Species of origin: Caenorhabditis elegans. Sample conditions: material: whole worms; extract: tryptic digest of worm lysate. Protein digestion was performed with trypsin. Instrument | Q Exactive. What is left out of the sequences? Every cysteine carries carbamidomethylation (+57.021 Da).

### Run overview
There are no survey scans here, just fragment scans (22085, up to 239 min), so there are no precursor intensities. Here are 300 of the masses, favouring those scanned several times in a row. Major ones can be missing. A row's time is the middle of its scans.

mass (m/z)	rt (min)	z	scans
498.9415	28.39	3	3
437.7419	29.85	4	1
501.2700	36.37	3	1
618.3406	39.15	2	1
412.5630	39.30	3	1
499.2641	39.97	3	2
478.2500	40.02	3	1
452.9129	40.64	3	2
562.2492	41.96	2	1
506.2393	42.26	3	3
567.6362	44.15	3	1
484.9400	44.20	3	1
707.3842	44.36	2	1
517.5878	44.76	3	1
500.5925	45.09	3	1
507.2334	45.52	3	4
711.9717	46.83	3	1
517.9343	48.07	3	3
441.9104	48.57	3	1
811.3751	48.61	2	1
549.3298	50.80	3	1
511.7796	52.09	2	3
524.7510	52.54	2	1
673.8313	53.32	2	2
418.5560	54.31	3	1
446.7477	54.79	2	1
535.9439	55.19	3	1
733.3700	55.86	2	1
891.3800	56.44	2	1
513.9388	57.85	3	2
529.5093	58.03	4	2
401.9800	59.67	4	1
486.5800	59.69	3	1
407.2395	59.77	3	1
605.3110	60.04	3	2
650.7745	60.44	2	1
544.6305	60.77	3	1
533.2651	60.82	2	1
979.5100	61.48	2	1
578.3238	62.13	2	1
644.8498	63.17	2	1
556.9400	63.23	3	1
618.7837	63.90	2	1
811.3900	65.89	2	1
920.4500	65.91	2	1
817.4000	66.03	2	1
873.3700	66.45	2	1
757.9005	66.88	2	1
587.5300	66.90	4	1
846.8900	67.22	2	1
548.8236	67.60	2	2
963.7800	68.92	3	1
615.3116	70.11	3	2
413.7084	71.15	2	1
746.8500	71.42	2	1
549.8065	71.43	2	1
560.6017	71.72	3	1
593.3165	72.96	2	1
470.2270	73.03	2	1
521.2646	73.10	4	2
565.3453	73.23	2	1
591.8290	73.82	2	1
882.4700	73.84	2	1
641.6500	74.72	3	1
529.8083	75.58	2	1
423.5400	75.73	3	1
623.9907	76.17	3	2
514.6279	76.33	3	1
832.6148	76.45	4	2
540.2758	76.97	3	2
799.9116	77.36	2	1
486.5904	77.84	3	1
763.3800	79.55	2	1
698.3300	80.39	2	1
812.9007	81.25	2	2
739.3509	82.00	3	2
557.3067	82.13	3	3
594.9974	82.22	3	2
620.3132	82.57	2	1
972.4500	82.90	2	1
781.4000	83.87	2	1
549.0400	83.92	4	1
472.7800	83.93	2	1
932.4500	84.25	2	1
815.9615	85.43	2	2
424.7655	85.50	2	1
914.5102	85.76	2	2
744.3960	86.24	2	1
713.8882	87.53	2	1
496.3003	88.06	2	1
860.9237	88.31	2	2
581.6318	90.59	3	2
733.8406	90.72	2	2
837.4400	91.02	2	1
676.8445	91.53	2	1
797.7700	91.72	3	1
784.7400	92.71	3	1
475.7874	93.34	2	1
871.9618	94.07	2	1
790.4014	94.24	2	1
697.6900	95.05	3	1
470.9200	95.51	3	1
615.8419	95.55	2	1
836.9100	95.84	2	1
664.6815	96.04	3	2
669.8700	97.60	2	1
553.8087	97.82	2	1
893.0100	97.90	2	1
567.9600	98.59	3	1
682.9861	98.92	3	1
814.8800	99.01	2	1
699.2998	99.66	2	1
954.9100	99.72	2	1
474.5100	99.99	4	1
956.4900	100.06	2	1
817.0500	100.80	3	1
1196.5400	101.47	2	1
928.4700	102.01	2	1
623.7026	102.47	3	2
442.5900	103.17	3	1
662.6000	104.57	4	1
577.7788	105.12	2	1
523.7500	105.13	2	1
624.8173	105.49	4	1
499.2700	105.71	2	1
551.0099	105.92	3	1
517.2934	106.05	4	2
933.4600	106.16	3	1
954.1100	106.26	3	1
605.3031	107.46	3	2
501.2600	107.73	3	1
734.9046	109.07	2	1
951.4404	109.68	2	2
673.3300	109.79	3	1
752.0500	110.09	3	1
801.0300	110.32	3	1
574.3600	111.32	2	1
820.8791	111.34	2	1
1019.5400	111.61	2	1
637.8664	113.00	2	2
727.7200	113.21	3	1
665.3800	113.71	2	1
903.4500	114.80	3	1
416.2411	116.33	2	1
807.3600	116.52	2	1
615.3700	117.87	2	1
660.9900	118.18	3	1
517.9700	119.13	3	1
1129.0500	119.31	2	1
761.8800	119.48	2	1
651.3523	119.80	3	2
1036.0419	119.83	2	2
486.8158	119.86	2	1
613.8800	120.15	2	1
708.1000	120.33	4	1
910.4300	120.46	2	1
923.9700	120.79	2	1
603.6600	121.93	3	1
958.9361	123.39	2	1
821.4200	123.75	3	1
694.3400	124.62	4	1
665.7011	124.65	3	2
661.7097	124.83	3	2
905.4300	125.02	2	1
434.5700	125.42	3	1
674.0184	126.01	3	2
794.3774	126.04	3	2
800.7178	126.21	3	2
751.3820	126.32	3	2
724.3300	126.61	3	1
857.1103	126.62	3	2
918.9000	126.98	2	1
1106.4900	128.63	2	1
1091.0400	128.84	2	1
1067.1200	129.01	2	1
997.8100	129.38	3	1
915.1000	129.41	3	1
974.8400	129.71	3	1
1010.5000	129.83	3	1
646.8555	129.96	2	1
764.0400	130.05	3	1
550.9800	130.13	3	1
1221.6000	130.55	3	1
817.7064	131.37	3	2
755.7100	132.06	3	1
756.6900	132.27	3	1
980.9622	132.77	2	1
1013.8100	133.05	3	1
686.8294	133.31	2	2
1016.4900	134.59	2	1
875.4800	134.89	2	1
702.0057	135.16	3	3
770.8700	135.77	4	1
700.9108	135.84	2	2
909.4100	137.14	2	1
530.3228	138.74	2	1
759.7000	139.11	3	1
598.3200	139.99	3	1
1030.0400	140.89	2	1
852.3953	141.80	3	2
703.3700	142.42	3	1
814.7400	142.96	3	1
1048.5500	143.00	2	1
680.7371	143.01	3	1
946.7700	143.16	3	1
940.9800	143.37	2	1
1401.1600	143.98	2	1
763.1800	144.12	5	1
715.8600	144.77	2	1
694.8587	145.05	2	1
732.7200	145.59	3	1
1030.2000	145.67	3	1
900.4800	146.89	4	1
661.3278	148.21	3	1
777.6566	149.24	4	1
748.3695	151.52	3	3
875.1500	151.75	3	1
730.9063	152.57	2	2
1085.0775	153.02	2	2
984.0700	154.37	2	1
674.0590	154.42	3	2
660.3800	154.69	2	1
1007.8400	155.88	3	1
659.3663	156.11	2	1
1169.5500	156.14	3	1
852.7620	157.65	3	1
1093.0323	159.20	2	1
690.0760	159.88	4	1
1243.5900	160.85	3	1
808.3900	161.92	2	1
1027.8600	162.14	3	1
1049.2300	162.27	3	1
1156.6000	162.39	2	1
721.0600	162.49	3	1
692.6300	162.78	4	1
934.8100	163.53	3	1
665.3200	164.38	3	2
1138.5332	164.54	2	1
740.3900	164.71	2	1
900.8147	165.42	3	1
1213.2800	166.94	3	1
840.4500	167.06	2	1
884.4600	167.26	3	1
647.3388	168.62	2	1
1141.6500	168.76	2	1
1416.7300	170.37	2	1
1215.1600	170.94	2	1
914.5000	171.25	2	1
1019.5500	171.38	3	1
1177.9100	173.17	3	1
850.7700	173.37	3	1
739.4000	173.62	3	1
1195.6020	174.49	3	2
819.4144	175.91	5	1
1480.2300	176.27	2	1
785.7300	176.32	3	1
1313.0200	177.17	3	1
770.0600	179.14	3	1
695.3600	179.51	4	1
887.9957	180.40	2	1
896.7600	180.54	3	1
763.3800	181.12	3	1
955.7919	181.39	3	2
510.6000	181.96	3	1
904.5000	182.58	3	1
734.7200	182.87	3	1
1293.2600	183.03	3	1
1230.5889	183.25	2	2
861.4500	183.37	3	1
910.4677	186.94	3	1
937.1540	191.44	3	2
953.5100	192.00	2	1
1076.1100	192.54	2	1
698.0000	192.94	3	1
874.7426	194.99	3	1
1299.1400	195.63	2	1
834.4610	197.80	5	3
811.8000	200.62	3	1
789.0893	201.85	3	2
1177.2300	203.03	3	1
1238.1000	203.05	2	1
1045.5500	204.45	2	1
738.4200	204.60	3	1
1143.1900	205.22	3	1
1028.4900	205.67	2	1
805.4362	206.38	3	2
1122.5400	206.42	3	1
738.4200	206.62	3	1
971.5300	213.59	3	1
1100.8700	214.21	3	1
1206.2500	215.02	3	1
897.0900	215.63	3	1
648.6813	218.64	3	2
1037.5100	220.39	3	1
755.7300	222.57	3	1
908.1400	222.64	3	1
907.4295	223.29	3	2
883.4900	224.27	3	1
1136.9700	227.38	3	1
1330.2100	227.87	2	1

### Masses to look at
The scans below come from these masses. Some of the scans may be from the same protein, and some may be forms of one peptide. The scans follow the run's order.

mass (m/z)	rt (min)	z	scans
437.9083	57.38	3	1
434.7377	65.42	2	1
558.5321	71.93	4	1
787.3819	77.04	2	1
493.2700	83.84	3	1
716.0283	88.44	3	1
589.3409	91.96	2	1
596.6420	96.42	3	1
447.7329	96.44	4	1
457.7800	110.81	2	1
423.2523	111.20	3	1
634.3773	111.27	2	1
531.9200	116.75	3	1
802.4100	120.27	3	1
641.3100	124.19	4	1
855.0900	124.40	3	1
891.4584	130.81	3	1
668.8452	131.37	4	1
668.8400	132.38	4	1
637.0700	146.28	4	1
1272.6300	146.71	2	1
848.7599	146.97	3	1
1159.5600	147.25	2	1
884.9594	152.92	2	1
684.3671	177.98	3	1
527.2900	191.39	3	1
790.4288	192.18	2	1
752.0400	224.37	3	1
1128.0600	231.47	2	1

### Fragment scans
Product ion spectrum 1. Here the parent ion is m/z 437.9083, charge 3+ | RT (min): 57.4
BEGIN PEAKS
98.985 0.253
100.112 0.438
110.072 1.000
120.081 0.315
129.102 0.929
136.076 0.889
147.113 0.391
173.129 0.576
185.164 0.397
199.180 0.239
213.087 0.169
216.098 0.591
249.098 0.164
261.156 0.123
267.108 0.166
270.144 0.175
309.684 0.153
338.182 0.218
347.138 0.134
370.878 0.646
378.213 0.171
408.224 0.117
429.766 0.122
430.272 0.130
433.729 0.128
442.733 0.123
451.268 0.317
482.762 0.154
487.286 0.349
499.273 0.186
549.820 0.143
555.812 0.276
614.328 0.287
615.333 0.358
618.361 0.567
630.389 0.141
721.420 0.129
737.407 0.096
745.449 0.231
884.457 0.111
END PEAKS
Top candidate: TNVIEHPLFNK
Conf.: 0.99
Protein: Eukaryotic translation initiation factor 3 subunit B (eif-3.B, Q9XWI6)
Annotated peaks:
* 147.11 = y1 +K
* 261.16 = y2 +N
* 408.22 = y3 +F
* 618.36 = y5 +PL
* 309.68 = y5(2+)
* 378.21 = y6(2+) +H
* 884.46 = y7 +E
* 442.73 = y7(2+)
* 499.27 = y8(2+) +I
* 216.10 = b2 +TN
* 129.10 = y1-H2O
* 433.73 = y7-H2O(2+)
* 110.07 = Imm-H
* 120.08 = Imm-F

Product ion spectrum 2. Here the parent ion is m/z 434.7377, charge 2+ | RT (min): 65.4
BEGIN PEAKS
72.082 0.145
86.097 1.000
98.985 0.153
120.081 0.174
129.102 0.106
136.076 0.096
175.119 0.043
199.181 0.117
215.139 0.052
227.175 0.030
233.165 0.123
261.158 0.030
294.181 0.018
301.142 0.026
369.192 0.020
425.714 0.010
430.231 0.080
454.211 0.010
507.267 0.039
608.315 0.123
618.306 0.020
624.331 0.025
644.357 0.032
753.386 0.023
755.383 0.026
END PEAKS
Top candidate: IFTFQGR
Conf.: 0.99
Protein: Eukaryotic translation initiation factor 3 subunit B (eif-3.B, Q9XWI6)
Annotated peaks:
* 175.12 = y1 +R
* 507.27 = y4 +FQG
* 608.32 = y5 +T
* 755.38 = y6 +F
* 261.16 = b2 +IF
* 369.19 = y6-H2O(2+)
* 233.17 = a2
* 86.10 = Imm-L/I
* 120.08 = Imm-F

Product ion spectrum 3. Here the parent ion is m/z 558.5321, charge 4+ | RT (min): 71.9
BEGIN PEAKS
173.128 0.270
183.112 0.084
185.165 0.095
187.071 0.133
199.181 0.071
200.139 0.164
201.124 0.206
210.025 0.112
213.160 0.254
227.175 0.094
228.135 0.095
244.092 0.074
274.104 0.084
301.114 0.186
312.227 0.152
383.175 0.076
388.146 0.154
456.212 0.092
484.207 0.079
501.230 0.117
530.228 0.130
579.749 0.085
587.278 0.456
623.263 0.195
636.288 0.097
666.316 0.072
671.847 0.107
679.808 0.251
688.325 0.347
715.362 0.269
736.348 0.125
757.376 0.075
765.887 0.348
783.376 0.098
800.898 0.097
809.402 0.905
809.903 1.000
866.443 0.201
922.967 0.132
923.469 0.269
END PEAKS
Top candidate: LSGENISTSGERDNFHNLLK
Conf.: 0.90
Protein: Calponin-homology (CH) domain-containing protein (cpn-3, O01542)
Annotated peaks:
* 671.85 = y11(2+)
* 715.36 = y12(2+) +S
* 765.89 = y13(2+) +T
* 809.40 = y14(2+) +S
* 922.97 = y16(2+) +NI
* 201.12 = b2 +LS
* 501.23 = b5 +GEN
* 757.38 = y13-NH3(2+)
* 183.11 = b2-H2O
* 484.21 = b5-NH3
* 173.13 = a2
* 274.10 = int. SGE
* 301.11 = int. GEN
* 388.15 = int. SGEN
* 809.90 = y14(2+) 13C
* 923.47 = y16(2+) 13C

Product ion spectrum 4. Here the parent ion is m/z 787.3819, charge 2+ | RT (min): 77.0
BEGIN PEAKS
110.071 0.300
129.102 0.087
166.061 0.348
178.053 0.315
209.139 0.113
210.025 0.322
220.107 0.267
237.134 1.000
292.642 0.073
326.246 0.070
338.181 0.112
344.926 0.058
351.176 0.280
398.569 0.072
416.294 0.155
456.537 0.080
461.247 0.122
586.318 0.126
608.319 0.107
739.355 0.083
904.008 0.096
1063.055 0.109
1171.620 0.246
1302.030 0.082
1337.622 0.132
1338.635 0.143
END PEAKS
Top candidate: VHNVADAQMFWQK
Conf.: 0.90
Protein: Eukaryotic translation initiation factor 3 subunit B (eif-3.B, Q9XWI6)
Annotated peaks:
* 461.25 = y3 +WQK
* 608.32 = y4 +F
* 739.36 = y5 +M
* 1337.62 = y11
* 237.13 = b2 +VH
* 351.18 = b3 +N
* 129.10 = y1-H2O
* 209.14 = a2
* 110.07 = Imm-H
* 1338.64 = y11 13C

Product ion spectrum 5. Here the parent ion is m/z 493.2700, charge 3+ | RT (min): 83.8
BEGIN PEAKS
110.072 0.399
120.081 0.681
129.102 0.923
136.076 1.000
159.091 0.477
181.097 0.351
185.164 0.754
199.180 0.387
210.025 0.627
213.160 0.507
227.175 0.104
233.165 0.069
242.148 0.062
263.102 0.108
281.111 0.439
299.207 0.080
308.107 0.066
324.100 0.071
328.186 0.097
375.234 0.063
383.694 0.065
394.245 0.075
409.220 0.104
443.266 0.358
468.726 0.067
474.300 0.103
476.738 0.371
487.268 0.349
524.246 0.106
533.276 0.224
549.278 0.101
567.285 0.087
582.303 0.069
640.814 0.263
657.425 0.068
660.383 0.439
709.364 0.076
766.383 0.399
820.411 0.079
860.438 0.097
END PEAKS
Top candidate: QGIILWGGKDYAR selected as M+1
Conf.: 0.98
Protein: Eukaryotic translation initiation factor 3 subunit B (eif-3.B, Q9XWI6)
Annotated peaks:
* 409.22 = y3 +YAR
* 524.25 = y4 +D
* 709.36 = y6 +GK
* 766.38 = y7 +G
* 383.69 = y7(2+)
* 476.74 = y8(2+) +W
* 533.28 = y9(2+) +L
* 394.25 = b4-H2O
* 487.27 = precursor-NH3(3+)
* 136.08 = Imm-Y
* 159.09 = Imm-W

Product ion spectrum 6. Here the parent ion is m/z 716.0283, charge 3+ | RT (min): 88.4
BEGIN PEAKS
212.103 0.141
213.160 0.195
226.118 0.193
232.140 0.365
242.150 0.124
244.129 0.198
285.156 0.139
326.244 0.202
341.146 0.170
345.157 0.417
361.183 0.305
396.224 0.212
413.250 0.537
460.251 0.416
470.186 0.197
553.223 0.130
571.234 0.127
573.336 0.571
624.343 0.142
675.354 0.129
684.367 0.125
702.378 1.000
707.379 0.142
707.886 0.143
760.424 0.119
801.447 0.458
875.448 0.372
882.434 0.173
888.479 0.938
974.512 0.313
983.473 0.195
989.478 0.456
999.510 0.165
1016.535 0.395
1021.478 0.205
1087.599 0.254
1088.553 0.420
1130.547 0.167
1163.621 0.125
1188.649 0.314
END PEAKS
Top candidate: KQGVPNEETFQSVELVEGR
Conf.: 0.99
Protein: Calponin-homology (CH) domain-containing protein (cpn-3, O01542)
Annotated peaks:
* 232.14 = y2 +GR
* 361.18 = y3 +E
* 460.25 = y4 +V
* 573.34 = y5 +L
* 702.38 = y6 +E
* 801.45 = y7 +V
* 888.48 = y8 +S
* 1016.54 = y9 +Q
* 413.25 = b4
* 624.34 = b6 +PN
* 882.43 = b8 +EE
* 983.47 = b9 +T
* 1130.55 = b10 +F
* 684.37 = y6-H2O
* 999.51 = y9-NH3
* 396.22 = b4-NH3
* 212.10 = int. PN
* 213.16 = int. LV
* 285.16 = int. QGV
* 341.15 = int. PNE
* 470.19 = int. PNEE
* 571.23 = int. PNEET

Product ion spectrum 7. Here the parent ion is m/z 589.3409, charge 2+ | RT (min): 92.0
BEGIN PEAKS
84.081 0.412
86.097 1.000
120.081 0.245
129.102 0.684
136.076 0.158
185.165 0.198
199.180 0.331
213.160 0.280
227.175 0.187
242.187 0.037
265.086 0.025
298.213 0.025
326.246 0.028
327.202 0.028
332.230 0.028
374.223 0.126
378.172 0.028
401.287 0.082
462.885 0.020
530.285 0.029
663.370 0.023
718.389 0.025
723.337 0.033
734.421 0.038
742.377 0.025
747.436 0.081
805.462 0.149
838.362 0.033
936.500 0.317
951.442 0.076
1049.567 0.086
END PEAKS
Top candidate: KIMAAFDIIR
Conf.: 0.99
Protein: Eukaryotic translation initiation factor 3 subunit B (eif-3.B, Q9XWI6)
Annotated peaks:
* 401.29 = y3 +IIR
* 663.37 = y5 +FD
* 734.42 = y6 +A
* 805.46 = y7 +A
* 936.50 = y8 +M
* 1049.57 = y9 +I
* 242.19 = b2 +KI
* 199.18 = int. II-CO
* 227.18 = int. II
* 84.08 = Imm-K-NH3
* 86.10 = Imm-L/I
* 120.08 = Imm-F

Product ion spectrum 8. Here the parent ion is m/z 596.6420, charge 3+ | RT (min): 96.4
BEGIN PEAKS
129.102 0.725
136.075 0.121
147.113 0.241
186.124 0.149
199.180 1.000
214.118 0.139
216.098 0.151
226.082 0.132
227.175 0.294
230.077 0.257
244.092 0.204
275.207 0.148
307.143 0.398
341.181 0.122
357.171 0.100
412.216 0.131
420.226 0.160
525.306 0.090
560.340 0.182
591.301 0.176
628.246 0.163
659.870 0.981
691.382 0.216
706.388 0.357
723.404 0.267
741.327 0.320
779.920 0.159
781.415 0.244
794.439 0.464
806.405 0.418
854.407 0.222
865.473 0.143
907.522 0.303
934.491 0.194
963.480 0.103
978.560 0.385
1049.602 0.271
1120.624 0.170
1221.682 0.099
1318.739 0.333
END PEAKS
Top candidate: DNFHNLLKDGTLLCK
Conf.: 0.99
Protein: Calponin-homology (CH) domain-containing protein (cpn-3, O01542)
Annotated peaks:
* 147.11 = y1 +K
* 307.14 = y2 +C
* 420.23 = y3 +L
* 691.38 = y6 +GTL
* 806.41 = y7 +D
* 934.49 = y8 +K
* 706.39 = y12(2+)
* 779.92 = y13(2+) +F
* 230.08 = b2 +DN
* 628.25 = b5 +FHN
* 741.33 = b6 +L
* 854.41 = b7 +L
* 129.10 = y1-H2O

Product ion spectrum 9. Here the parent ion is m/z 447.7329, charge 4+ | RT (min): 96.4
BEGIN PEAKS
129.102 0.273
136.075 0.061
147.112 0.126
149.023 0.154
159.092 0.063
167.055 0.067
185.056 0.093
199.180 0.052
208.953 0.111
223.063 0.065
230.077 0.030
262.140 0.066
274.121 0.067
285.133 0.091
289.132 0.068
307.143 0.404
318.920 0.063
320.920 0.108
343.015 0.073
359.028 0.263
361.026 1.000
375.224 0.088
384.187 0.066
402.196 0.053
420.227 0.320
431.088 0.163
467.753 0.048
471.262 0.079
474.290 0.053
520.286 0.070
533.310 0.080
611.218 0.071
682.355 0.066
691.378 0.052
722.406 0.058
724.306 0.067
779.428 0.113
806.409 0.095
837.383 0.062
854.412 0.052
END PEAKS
Same neutral mass as scan 8, at another charge and at about the same time. The peaks in common include scan 8's b2, b7, y1, y2, y3, y6 and y7.
Top candidate: DNFHNLLKDGTLLCK
Conf.: 0.99
Protein: Calponin-homology (CH) domain-containing protein (cpn-3, O01542)
Annotated peaks:
* 147.11 = y1 +K
* 307.14 = y2 +C
* 420.23 = y3 +L
* 533.31 = y4 +L
* 691.38 = y6 +GT
* 806.41 = y7 +D
* 467.75 = y8(2+) +K
* 471.26 = y12(3+)
* 520.29 = y13(3+) +F
* 230.08 = b2 +DN
* 854.41 = b7
* 129.10 = y1-H2O
* 289.13 = y2-H2O
* 611.22 = b5-NH3
* 724.31 = b6-NH3
* 837.38 = b7-NH3
* 402.20 = int. KDGT

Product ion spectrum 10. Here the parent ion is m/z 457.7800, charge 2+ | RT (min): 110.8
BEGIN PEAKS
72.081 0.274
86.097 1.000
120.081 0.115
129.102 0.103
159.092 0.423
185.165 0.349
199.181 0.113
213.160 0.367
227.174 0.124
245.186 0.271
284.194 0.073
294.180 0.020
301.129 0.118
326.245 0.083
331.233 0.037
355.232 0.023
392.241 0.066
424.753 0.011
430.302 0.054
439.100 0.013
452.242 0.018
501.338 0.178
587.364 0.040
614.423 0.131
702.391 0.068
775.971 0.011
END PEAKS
Top candidate: GGWLAVLAK
Conf.: 0.90
Protein: Eukaryotic translation initiation factor 3 subunit B (eif-3.B, Q9XWI6)
Annotated peaks:
* 331.23 = y3 +LAK
* 430.30 = y4 +V
* 501.34 = y5 +A
* 614.42 = y6 +L
* 301.13 = b3 +GGW
* 129.10 = y1-H2O
* 392.24 = y7-NH3(2+)
* 185.17 = int. VL-CO
* 213.16 = int. VL
* 284.19 = int. LAV
* 355.23 = int. AVLA
* 72.08 = Imm-V
* 86.10 = Imm-L/I
* 159.09 = Imm-W

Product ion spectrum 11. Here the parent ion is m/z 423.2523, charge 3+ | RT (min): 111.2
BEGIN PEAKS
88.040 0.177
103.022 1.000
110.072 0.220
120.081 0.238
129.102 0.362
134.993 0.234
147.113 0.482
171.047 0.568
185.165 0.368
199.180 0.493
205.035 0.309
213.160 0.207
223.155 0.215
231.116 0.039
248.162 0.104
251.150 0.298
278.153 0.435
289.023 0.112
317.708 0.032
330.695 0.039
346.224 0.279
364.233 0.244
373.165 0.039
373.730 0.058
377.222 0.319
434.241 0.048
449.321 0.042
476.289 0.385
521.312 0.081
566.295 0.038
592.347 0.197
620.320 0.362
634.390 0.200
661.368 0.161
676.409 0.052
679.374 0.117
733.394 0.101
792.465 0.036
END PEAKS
Top candidate: HILLDSLVVMK
Conf.: 0.99
Protein: Eukaryotic translation initiation factor 3 subunit H (eif-3.H, O01974)
Annotated peaks:
* 147.11 = y1 +K
* 278.15 = y2 +M
* 377.22 = y3 +V
* 476.29 = y4 +V
* 676.41 = y6 +SL
* 251.15 = b2 +HI
* 364.23 = b3 +L
* 592.35 = b5 +LD
* 679.37 = b6 +S
* 792.47 = b7 +L
* 129.10 = y1-H2O
* 346.22 = b3-H2O
* 661.37 = b6-H2O
* 223.16 = a2
* 88.04 = Imm-D
* 110.07 = Imm-H

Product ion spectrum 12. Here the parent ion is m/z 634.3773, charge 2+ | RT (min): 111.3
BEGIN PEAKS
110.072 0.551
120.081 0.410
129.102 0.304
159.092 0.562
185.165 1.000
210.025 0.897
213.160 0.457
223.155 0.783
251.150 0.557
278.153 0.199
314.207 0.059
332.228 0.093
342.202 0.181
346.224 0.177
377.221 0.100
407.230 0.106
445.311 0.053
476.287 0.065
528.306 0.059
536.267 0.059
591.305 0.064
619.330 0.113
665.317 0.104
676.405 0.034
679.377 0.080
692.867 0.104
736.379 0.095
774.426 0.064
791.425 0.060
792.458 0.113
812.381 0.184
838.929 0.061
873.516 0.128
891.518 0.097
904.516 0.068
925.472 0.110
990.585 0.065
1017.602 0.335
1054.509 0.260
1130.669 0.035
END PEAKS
The same neutral mass as scan 11, at another charge and at about the same time. The peaks in common include that scan's b2, b6, b7, y2, y3, y4 and y6.
Top candidate: HILLDSLVVMK
Conf.: 0.99
Protein: Eukaryotic translation initiation factor 3 subunit H (eif-3.H, O01974)
Annotated peaks:
* 278.15 = y2 +MK
* 377.22 = y3 +V
* 476.29 = y4 +V
* 676.41 = y6 +SL
* 791.43 = y7 +D
* 904.52 = y8 +L
* 1017.60 = y9 +L
* 251.15 = b2 +HI
* 679.38 = b6
* 792.46 = b7 +L
* 891.52 = b8 +V
* 990.59 = b9 +V
* 129.10 = y1-H2O
* 346.22 = b3-H2O
* 873.52 = b8-H2O
* 223.16 = a2
* 110.07 = Imm-H
Further peaks fit a co-eluting peptide: LVELFEEYPK, 2+, precursor 633.83. Ions: b2 213.16, b3 342.20, y3 407.23, y4 536.27, y5 665.32, y6 812.38, y8 1054.51

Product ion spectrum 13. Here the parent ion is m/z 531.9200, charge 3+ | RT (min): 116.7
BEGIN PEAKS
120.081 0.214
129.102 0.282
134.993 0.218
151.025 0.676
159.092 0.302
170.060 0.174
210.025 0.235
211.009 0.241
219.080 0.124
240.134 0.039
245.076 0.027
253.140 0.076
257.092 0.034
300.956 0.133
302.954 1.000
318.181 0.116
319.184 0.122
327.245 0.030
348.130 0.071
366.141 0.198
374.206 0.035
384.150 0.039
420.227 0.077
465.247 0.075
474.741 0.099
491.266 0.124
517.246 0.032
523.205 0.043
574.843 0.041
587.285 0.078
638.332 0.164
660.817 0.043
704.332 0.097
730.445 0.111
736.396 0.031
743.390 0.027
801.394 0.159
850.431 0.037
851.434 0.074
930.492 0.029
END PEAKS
Top candidate: WSFDEKYFACLK
Conf.: 0.99
Protein: Eukaryotic translation initiation factor 3 subunit B (eif-3.B, Q9XWI6)
Annotated peaks:
* 420.23 = y3 +CLK
* 491.27 = y4 +A
* 638.33 = y5 +F
* 801.39 = y6 +Y
* 465.25 = y7(2+) +K
* 587.29 = y9(2+) +DE
* 660.82 = y10(2+) +F
* 704.33 = y11(2+) +S
* 129.10 = y1-H2O
* 120.08 = Imm-F
* 159.09 = Imm-W

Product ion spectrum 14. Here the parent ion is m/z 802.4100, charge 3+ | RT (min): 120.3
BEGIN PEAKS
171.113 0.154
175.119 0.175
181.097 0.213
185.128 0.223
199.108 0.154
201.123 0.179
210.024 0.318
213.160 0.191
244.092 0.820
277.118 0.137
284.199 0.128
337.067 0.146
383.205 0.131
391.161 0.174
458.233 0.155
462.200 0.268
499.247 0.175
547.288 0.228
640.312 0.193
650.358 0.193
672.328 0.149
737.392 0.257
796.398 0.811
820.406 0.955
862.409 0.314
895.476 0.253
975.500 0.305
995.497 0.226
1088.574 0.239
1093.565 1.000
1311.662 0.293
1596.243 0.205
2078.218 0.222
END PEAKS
Top candidate: DQFAISHDKLGVPTVGVFTNMK selected as M+1
Conf.: 0.90
Protein: Eukaryotic translation initiation factor 3 subunit B (eif-3.B, Q9XWI6)
Annotated peaks:
* 640.31 = y5
* 796.40 = y7 +GV
* 895.48 = y8 +V
* 1093.57 = y10 +PT
* 547.29 = y10(2+)
* 244.09 = b2 +DQ
* 391.16 = b3 +F
* 462.20 = b4 +A
* 1311.66 = b12
* 171.11 = int. LG
* 181.10 = int. PT-H2O
* 185.13 = int. AI
* 199.11 = int. PT
* 201.12 = int. IS

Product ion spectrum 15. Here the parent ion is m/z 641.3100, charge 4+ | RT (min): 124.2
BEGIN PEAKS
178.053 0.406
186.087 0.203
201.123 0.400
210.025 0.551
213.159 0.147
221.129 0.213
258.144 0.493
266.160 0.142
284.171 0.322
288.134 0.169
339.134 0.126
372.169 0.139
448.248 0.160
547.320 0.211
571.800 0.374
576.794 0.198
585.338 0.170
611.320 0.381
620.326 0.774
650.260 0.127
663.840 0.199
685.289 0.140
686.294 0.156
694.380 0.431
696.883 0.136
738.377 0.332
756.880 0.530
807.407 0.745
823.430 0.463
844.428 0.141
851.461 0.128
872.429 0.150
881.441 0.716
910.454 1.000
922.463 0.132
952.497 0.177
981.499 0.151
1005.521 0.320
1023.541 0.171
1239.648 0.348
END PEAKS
Top candidate: ANWTETVFTWSPHGSYLSTIHK
Conf.: 0.90
Protein: Eukaryotic translation initiation factor 3 subunit B (eif-3.B, Q9XWI6)
Annotated peaks:
* 284.17 = y2 +HK
* 585.34 = y5 +STI
* 1005.52 = y9
* 571.80 = y10(2+) +H
* 1239.65 = y11 +P
* 620.33 = y11(2+)
* 663.84 = y12(2+) +S
* 756.88 = y13(2+) +W
* 807.41 = y14(2+) +T
* 186.09 = b2 +AN
* 372.17 = b3 +W
* 266.16 = y2-H2O
* 611.32 = y11-H2O(2+)
* 872.43 = y15-NH3(2+)
* 685.29 = b6-H2O

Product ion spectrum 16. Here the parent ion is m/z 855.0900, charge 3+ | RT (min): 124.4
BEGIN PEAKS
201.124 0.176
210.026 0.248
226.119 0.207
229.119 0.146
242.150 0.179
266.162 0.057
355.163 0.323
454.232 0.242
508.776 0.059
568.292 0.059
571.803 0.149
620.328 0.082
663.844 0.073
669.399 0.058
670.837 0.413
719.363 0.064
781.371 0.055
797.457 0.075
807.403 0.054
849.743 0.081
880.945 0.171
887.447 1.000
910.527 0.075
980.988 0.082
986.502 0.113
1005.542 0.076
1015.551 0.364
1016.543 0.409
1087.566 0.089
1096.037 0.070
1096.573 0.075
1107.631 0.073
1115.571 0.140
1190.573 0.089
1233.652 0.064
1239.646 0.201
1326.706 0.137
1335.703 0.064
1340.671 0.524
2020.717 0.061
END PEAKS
Top candidate: ANWTETVFTWSPHGSYLSTIHK selected as M+1
Conf.: 0.80
Lower-ranked matches: AN[Deamidated]WTETVFTWSPHGSYLSTIHK (0.10)
Either deamidation, or the instrument picked a heavier isotope.
Protein: Eukaryotic translation initiation factor 3 subunit B (eif-3.B, Q9XWI6)
Annotated peaks (top candidate):
* 1005.54 = y9
* 571.80 = y10(2+) +H
* 1239.65 = y11 +P
* 620.33 = y11(2+)
* 1326.71 = y12 +S
* 663.84 = y12(2+)
* 807.40 = y14(2+) +TW
* 880.95 = y15(2+) +F
* 980.99 = y17(2+) +TV
* 1096.04 = y19(2+) +TE
* 266.16 = y2-H2O

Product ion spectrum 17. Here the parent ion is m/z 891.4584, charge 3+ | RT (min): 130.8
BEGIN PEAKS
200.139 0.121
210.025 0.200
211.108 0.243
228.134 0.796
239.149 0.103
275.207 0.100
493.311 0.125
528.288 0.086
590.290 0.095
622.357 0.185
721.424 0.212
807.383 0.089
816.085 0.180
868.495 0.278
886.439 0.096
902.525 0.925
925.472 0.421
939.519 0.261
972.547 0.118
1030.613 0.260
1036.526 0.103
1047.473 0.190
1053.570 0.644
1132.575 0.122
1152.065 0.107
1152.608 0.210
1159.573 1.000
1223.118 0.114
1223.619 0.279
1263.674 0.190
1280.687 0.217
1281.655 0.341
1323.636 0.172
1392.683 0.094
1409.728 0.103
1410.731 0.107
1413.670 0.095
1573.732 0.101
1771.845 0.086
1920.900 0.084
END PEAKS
Top candidate: VQKPISTFACMENINAFVEFAKK
Conf.: 0.99
Protein: Calponin-homology (CH) domain-containing protein (cpn-3, O01542)
Annotated peaks:
* 275.21 = y2 +KK
* 493.31 = y4 +FA
* 622.36 = y5 +E
* 721.42 = y6 +V
* 868.50 = y7 +F
* 939.52 = y8 +A
* 1053.57 = y9 +N
* 1280.69 = y11 +NI
* 1409.73 = y12 +E
* 1771.85 = y15 +ACM
* 886.44 = y15(2+)
* 1223.12 = y21(2+)
* 228.13 = b2 +VQ
* 972.55 = b9
* 1132.58 = b10 +C
* 1392.68 = b12 +ME
* 1036.53 = y9-NH3
* 1263.67 = y11-NH3
* 211.11 = b2-NH3
* 200.14 = a2
* 1223.62 = y21(2+) 13C
* 1410.73 = y12 13C

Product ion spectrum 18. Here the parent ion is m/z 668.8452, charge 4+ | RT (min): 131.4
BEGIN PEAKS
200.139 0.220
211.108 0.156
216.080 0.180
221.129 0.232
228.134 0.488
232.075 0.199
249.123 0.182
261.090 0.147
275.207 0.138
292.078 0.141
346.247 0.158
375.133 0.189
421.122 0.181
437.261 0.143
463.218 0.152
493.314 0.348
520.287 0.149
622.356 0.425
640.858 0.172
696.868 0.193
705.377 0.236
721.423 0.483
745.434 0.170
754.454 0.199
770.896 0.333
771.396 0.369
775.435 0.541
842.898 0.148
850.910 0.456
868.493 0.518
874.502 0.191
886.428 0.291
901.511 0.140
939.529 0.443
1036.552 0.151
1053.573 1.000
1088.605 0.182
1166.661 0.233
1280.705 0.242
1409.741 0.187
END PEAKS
The same neutral mass as scan 17, at another charge. The peaks in common include scan 17's y5, y6, y7, y8, y9, y11, y12 and y15(2+).
Top candidate: VQKPISTFACMENINAFVEFAKK
Conf.: 0.99
Protein: Calponin-homology (CH) domain-containing protein (cpn-3, O01542)
Annotated peaks:
* 275.21 = y2 +KK
* 346.25 = y3 +A
* 493.31 = y4 +F
* 622.36 = y5 +E
* 721.42 = y6 +V
* 868.49 = y7 +F
* 939.53 = y8 +A
* 1053.57 = y9 +N
* 1166.66 = y10 +I
* 1280.71 = y11 +N
* 640.86 = y11(2+)
* 1409.74 = y12 +E
* 705.38 = y12(2+)
* 770.90 = y13(2+) +M
* 850.91 = y14(2+) +C
* 886.43 = y15(2+) +A
* 228.13 = b2 +VQ
* 901.51 = b8
* 1036.55 = y9-NH3
* 696.87 = y12-NH3(2+)
* 211.11 = b2-NH3
* 200.14 = a2
* 221.13 = int. TF-CO
* 232.08 = int. AC
* 249.12 = int. TF
* 261.09 = int. ME
* 292.08 = int. CM
* 375.13 = int. MEN
* 421.12 = int. CME
* 771.40 = y13(2+) 13C

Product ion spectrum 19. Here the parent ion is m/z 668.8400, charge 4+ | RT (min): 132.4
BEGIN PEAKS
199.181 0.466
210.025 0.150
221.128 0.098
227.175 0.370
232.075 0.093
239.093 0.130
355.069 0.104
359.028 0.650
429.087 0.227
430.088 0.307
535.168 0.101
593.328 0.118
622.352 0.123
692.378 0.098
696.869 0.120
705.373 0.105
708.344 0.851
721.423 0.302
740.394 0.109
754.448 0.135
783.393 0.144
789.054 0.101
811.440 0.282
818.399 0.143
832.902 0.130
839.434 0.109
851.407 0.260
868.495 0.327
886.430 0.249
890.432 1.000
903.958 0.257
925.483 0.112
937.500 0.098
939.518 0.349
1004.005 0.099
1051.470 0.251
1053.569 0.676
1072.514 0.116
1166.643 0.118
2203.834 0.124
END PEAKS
Same precursor as scan 18. Recurring here: that scan's y5, y6, y7, y8, y9, y10, y12(2+) and y15(2+).
Top candidate: VQKPISTFACMENINAFVEFAKK
Conf.: 0.90
Protein: Calponin-homology (CH) domain-containing protein (cpn-3, O01542)
Annotated peaks:
* 622.35 = y5
* 721.42 = y6 +V
* 868.50 = y7 +F
* 939.52 = y8 +A
* 1053.57 = y9 +N
* 1166.64 = y10 +I
* 705.37 = y12(2+) +EN
* 886.43 = y15(2+) +ACM
* 754.45 = b7
* 696.87 = y12-NH3(2+)

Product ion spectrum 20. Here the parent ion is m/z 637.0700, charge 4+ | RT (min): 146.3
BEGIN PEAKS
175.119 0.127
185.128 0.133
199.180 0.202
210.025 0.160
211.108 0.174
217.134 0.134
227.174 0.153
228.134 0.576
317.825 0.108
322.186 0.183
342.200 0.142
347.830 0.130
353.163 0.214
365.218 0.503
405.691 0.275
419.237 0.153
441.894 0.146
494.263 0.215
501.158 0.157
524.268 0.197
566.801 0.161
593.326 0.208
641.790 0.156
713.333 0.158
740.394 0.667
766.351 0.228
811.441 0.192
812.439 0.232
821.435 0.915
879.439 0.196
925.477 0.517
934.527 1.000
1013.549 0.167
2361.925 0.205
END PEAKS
Top candidate: VQKPISTFACMENINAFVEFAK selected as M+1
Conf.: 0.75
Lower-ranked matches: VQKPISTFACMEN[Deamidated]INAFVEFAK (0.15)
Either deamidation, or the instrument picked a heavier isotope.
Protein: Calponin-homology (CH) domain-containing protein (cpn-3, O01542)
Annotated peaks (top candidate):
* 365.22 = y3 +FAK
* 494.26 = y4 +E
* 593.33 = y5 +V
* 740.39 = y6 +F
* 811.44 = y7 +A
* 925.48 = y8 +N
* 228.13 = b2 +VQ
* 566.80 = b10(2+)
* 211.11 = b2-NH3
* 812.44 = y7 13C

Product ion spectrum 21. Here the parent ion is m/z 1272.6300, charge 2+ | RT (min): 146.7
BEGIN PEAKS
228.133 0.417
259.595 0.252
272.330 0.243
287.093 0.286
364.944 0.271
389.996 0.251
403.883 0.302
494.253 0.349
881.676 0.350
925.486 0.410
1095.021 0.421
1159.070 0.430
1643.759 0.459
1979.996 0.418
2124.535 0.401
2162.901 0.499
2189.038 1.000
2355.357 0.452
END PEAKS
Compared with scan 18, this peptide measures about 128.11 Da lighter. Shared peaks include scan 18's b2. Moved by the same mass: scan 18's y5 to 494.25 (y4 here), y9 to 925.49 (y8 here).
Top candidate: VQKPISTFACMENINAFVEFAK
Conf.: 0.60
Lower-ranked matches: anything else (0.40)
Protein: Calponin-homology (CH) domain-containing protein (cpn-3, O01542), if the peptide is right
Annotated peaks:
* 494.25 = y4
* 925.49 = y8
* 1643.76 = y14
* 2189.04 = y19
* 1095.02 = y19(2+)
* 1159.07 = y20(2+) +K
* 228.13 = b2 +VQ

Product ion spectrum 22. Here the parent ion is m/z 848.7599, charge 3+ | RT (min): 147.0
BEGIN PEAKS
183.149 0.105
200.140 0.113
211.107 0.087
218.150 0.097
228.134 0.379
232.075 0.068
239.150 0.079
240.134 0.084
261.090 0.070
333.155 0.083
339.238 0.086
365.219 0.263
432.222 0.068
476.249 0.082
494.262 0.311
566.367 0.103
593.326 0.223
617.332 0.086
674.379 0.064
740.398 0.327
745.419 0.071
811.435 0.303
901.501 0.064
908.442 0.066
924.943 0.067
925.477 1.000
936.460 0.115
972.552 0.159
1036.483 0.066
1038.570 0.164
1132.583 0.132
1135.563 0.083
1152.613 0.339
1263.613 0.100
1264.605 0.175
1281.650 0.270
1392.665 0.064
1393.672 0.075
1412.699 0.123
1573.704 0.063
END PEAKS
Against scan 19, the neutral mass is about 128.07 Da lighter. Moved by the same mass: that scan's y8 to 811.44 (y7 here), y9 to 925.48 (y8 here), y10 to 1038.57 (y9 here).
Top candidate: VQKPISTFACMENINAFVEFAK
Conf.: 0.99
Protein: Calponin-homology (CH) domain-containing protein (cpn-3, O01542)
Annotated peaks:
* 218.15 = y2 +AK
* 365.22 = y3 +F
* 494.26 = y4 +E
* 593.33 = y5 +V
* 740.40 = y6 +F
* 811.44 = y7 +A
* 925.48 = y8 +N
* 1038.57 = y9 +I
* 1152.61 = y10 +N
* 1281.65 = y11 +E
* 1412.70 = y12 +M
* 228.13 = b2 +VQ
* 566.37 = b5 +KPI
* 972.55 = b9
* 1132.58 = b10 +C
* 1263.61 = b11 +M
* 1392.67 = b12 +E
* 476.25 = y4-H2O
* 211.11 = b2-NH3
* 200.14 = a2
* 232.08 = int. AC
* 261.09 = int. ME
* 333.16 = int. NAF
* 339.24 = int. KPI
* 432.22 = int. NAFV
* 617.33 = int. PISTFA
* 1393.67 = b12 13C

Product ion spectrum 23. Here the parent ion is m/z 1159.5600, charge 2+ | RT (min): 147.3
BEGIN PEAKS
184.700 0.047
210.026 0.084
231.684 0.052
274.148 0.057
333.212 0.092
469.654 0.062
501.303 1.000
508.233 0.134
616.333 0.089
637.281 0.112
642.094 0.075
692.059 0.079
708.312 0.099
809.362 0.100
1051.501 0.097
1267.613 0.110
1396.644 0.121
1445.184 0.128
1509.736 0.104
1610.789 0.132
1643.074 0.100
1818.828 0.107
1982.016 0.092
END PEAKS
Top candidate: TDKYEATLEFFDEIDPASVK
Conf.: 0.90
Protein: Co-chaperone protein daf-41 (daf-41, Q23280)
Annotated peaks:
* 333.21 = y3 +SVK
* 501.30 = y5 +PA
* 616.33 = y6 +D
* 1267.61 = y11
* 1396.64 = y12 +E
* 1509.74 = y13 +L
* 1610.79 = y14 +T
* 508.23 = b4
* 637.28 = b5 +E
* 708.31 = b6 +A
* 809.36 = b7 +T
* 1051.50 = b9 +LE

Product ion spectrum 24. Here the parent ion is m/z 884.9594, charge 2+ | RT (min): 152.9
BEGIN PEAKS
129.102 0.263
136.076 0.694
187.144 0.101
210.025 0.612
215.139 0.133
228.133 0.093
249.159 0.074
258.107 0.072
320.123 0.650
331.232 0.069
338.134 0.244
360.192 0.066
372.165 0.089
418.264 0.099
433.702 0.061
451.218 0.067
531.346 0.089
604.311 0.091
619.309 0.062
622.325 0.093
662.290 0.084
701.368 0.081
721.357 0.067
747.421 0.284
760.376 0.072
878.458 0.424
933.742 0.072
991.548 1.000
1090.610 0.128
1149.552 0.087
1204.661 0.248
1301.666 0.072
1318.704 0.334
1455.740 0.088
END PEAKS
Top candidate: SSYLNNVLMSELSLAK
Conf.: 0.99
Protein: Eukaryotic translation initiation factor 3 subunit H (eif-3.H, O01974)
Annotated peaks:
* 331.23 = y3 +LAK
* 418.26 = y4 +S
* 531.35 = y5 +L
* 747.42 = y7 +SE
* 878.46 = y8 +M
* 991.55 = y9 +L
* 1090.61 = y10 +V
* 1204.66 = y11 +N
* 1318.70 = y12 +N
* 338.13 = b3 +SSY
* 451.22 = b4 +L
* 129.10 = y1-H2O
* 1301.67 = y12-NH3
* 320.12 = b3-H2O
* 662.29 = b6-NH3
* 760.38 = b7-H2O
* 228.13 = int. LN
* 136.08 = Imm-Y

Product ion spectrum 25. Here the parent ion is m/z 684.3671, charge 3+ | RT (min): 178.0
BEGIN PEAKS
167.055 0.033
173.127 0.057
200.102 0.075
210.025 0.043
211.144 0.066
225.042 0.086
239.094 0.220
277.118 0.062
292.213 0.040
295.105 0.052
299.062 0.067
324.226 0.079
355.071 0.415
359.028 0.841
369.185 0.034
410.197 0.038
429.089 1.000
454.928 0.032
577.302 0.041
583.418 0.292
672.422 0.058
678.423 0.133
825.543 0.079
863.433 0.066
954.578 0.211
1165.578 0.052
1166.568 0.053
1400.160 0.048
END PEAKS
Top candidate: AAGLTYQNMFEELPIIIK
Conf.: 0.90
Protein: Eukaryotic translation initiation factor 3 subunit H (eif-3.H, O01974)
Annotated peaks:
* 583.42 = y5
* 292.21 = y5(2+)
* 825.54 = y7 +EL
* 954.58 = y8 +E
* 200.10 = b3 +AAG
* 577.30 = b6 +LTY

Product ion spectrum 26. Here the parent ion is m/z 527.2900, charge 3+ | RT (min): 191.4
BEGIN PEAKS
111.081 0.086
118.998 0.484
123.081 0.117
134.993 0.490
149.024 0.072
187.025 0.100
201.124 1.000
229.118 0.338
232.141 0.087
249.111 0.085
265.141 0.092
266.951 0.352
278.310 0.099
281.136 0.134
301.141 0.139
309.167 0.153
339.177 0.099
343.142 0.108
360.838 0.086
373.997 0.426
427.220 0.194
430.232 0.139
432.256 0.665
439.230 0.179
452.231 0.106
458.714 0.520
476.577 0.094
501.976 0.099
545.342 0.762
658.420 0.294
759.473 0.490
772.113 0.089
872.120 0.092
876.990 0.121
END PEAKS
Top candidate: DLFSVCVTLLSLGR
Conf.: 0.90
Protein: Calponin-homology (CH) domain-containing protein (cpn-3, O01542)
Annotated peaks:
* 232.14 = y2 +GR
* 432.26 = y4 +SL
* 545.34 = y5 +L
* 658.42 = y6 +L
* 759.47 = y7 +T
* 229.12 = b2 +DL
* 201.12 = a2

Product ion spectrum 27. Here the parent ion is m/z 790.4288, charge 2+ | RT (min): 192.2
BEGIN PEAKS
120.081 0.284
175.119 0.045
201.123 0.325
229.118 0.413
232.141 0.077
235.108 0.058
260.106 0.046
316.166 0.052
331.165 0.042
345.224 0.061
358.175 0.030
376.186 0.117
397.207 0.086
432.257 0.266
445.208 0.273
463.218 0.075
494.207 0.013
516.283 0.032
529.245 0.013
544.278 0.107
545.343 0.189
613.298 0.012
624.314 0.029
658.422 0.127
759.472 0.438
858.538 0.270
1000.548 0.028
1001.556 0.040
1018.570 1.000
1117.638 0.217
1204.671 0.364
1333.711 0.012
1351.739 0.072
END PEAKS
Same neutral mass as scan 26, in a different charge state. Recurring here: scan 26's b2, y2, y4, y5, y6 and y7.
Top candidate: DLFSVCVTLLSLGR
Conf.: 0.99
Protein: Calponin-homology (CH) domain-containing protein (cpn-3, O01542)
Annotated peaks:
* 175.12 = y1 +R
* 232.14 = y2 +G
* 345.22 = y3 +L
* 432.26 = y4 +S
* 545.34 = y5 +L
* 658.42 = y6 +L
* 759.47 = y7 +T
* 858.54 = y8 +V
* 1018.57 = y9 +C
* 1117.64 = y10 +V
* 1204.67 = y11 +S
* 1351.74 = y12 +F
* 229.12 = b2 +DL
* 376.19 = b3 +F
* 463.22 = b4 +S
* 358.18 = b3-H2O
* 445.21 = b4-H2O
* 544.28 = b5-H2O
* 201.12 = a2
* 235.11 = int. FS
* 260.11 = int. VC
* 494.21 = int. FSVC
* 120.08 = Imm-F

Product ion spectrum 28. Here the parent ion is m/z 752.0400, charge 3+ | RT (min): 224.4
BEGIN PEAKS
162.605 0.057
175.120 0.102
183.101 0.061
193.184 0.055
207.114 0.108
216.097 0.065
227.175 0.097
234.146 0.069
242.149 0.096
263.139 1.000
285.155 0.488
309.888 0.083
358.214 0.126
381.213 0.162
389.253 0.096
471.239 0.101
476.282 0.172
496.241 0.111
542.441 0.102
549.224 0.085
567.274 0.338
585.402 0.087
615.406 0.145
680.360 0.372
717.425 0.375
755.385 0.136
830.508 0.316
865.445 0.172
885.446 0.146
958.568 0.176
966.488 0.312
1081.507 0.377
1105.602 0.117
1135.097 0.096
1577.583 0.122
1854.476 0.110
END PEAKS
Top candidate: NGLLDELLASFDTNALADFSK
Conf.: 0.90
Protein: Eukaryotic translation initiation factor 3 subunit H (eif-3.H, O01974)
Annotated peaks:
* 234.15 = y2 +SK
* 381.21 = y3 +F
* 496.24 = y4 +D
* 567.27 = y5 +A
* 680.36 = y6 +L
* 865.45 = y8 +NA
* 966.49 = y9 +T
* 1081.51 = y10 +D
* 285.16 = b3 +NGL
* 755.39 = b7

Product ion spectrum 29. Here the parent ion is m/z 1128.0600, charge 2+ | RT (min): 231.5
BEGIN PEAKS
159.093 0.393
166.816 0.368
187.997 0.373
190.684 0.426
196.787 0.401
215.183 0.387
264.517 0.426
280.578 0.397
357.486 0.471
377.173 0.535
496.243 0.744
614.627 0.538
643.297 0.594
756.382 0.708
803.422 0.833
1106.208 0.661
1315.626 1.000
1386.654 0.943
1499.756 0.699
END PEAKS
Top candidate: N[Deamidated]GLLDELLASFDTNALADFSK
Conf.: 0.85
Lower-ranked matches: anything else (0.15)
Protein: Eukaryotic translation initiation factor 3 subunit H (eif-3.H, O01974)
Annotated peaks:
* 496.24 = y4
* 1315.63 = y12
* 1386.65 = y13 +A
* 1499.76 = y14 +L
* 643.30 = b6
* 756.38 = b7 +L

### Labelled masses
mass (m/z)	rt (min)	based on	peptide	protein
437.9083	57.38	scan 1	TNVIEHPLFNK	eif-3.B
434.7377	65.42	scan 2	IFTFQGR	eif-3.B
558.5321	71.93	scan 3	LSGENISTSGERDNFHNLLK	cpn-3
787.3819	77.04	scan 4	VHNVADAQMFWQK	eif-3.B
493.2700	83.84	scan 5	QGIILWGGKDYAR selected as M+1	eif-3.B
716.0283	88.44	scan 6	KQGVPNEETFQSVELVEGR	cpn-3
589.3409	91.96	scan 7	KIMAAFDIIR	eif-3.B
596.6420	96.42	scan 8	DNFHNLLKDGTLLCK	cpn-3
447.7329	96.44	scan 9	DNFHNLLKDGTLLCK	cpn-3
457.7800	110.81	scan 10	GGWLAVLAK	eif-3.B
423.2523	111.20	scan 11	HILLDSLVVMK	eif-3.H
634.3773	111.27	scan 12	HILLDSLVVMK	eif-3.H
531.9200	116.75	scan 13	WSFDEKYFACLK	eif-3.B
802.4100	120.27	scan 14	DQFAISHDKLGVPTVGVFTNMK selected as M+1	eif-3.B
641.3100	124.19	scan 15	ANWTETVFTWSPHGSYLSTIHK	eif-3.B
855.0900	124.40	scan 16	ANWTETVFTWSPHGSYLSTIHK selected as M+1 (uncertain)	eif-3.B
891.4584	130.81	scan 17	VQKPISTFACMENINAFVEFAKK	cpn-3
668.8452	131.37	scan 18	VQKPISTFACMENINAFVEFAKK	cpn-3
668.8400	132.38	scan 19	VQKPISTFACMENINAFVEFAKK	cpn-3
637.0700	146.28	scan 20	VQKPISTFACMENINAFVEFAK selected as M+1 (uncertain)	cpn-3
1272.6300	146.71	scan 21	VQKPISTFACMENINAFVEFAK (uncertain)	cpn-3, if the peptide is right
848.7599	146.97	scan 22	VQKPISTFACMENINAFVEFAK	cpn-3
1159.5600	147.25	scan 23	TDKYEATLEFFDEIDPASVK	daf-41
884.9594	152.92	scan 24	SSYLNNVLMSELSLAK	eif-3.H
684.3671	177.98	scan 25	AAGLTYQNMFEELPIIIK	eif-3.H
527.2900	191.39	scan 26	DLFSVCVTLLSLGR	cpn-3
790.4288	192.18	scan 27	DLFSVCVTLLSLGR	cpn-3
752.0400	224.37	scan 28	NGLLDELLASFDTNALADFSK	eif-3.H
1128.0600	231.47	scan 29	N[Deamidated]GLLDELLASFDTNALADFSK	eif-3.H

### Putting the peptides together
- Scans 1, 2, 4, 5, 7, 10, 13, 14, 15 and 16: 9 peptides of Eukaryotic translation initiation factor 3 subunit B (eif-3.B, Q9XWI6). These scans cover residues 166-187, 203-237, 311-322, 401-413, 524-532, 552-562, 590-596 and 659-668 of its 725 residues.
- Scans 3, 6, 8, 9, 17, 18, 19, 20, 22, 26 and 27: 6 peptides of Calponin-homology (CH) domain-containing protein (cpn-3, O01542). These scans cover residues 37-63 and 76-130 of its 142 residues. Scan 21 may belong here too.
- Scans 11, 12, 24, 25, 28 and 29: 4 peptides of Eukaryotic translation initiation factor 3 subunit H (eif-3.H, O01974). These scans cover residues 14-24, 182-215 and 309-329 of its 365 residues.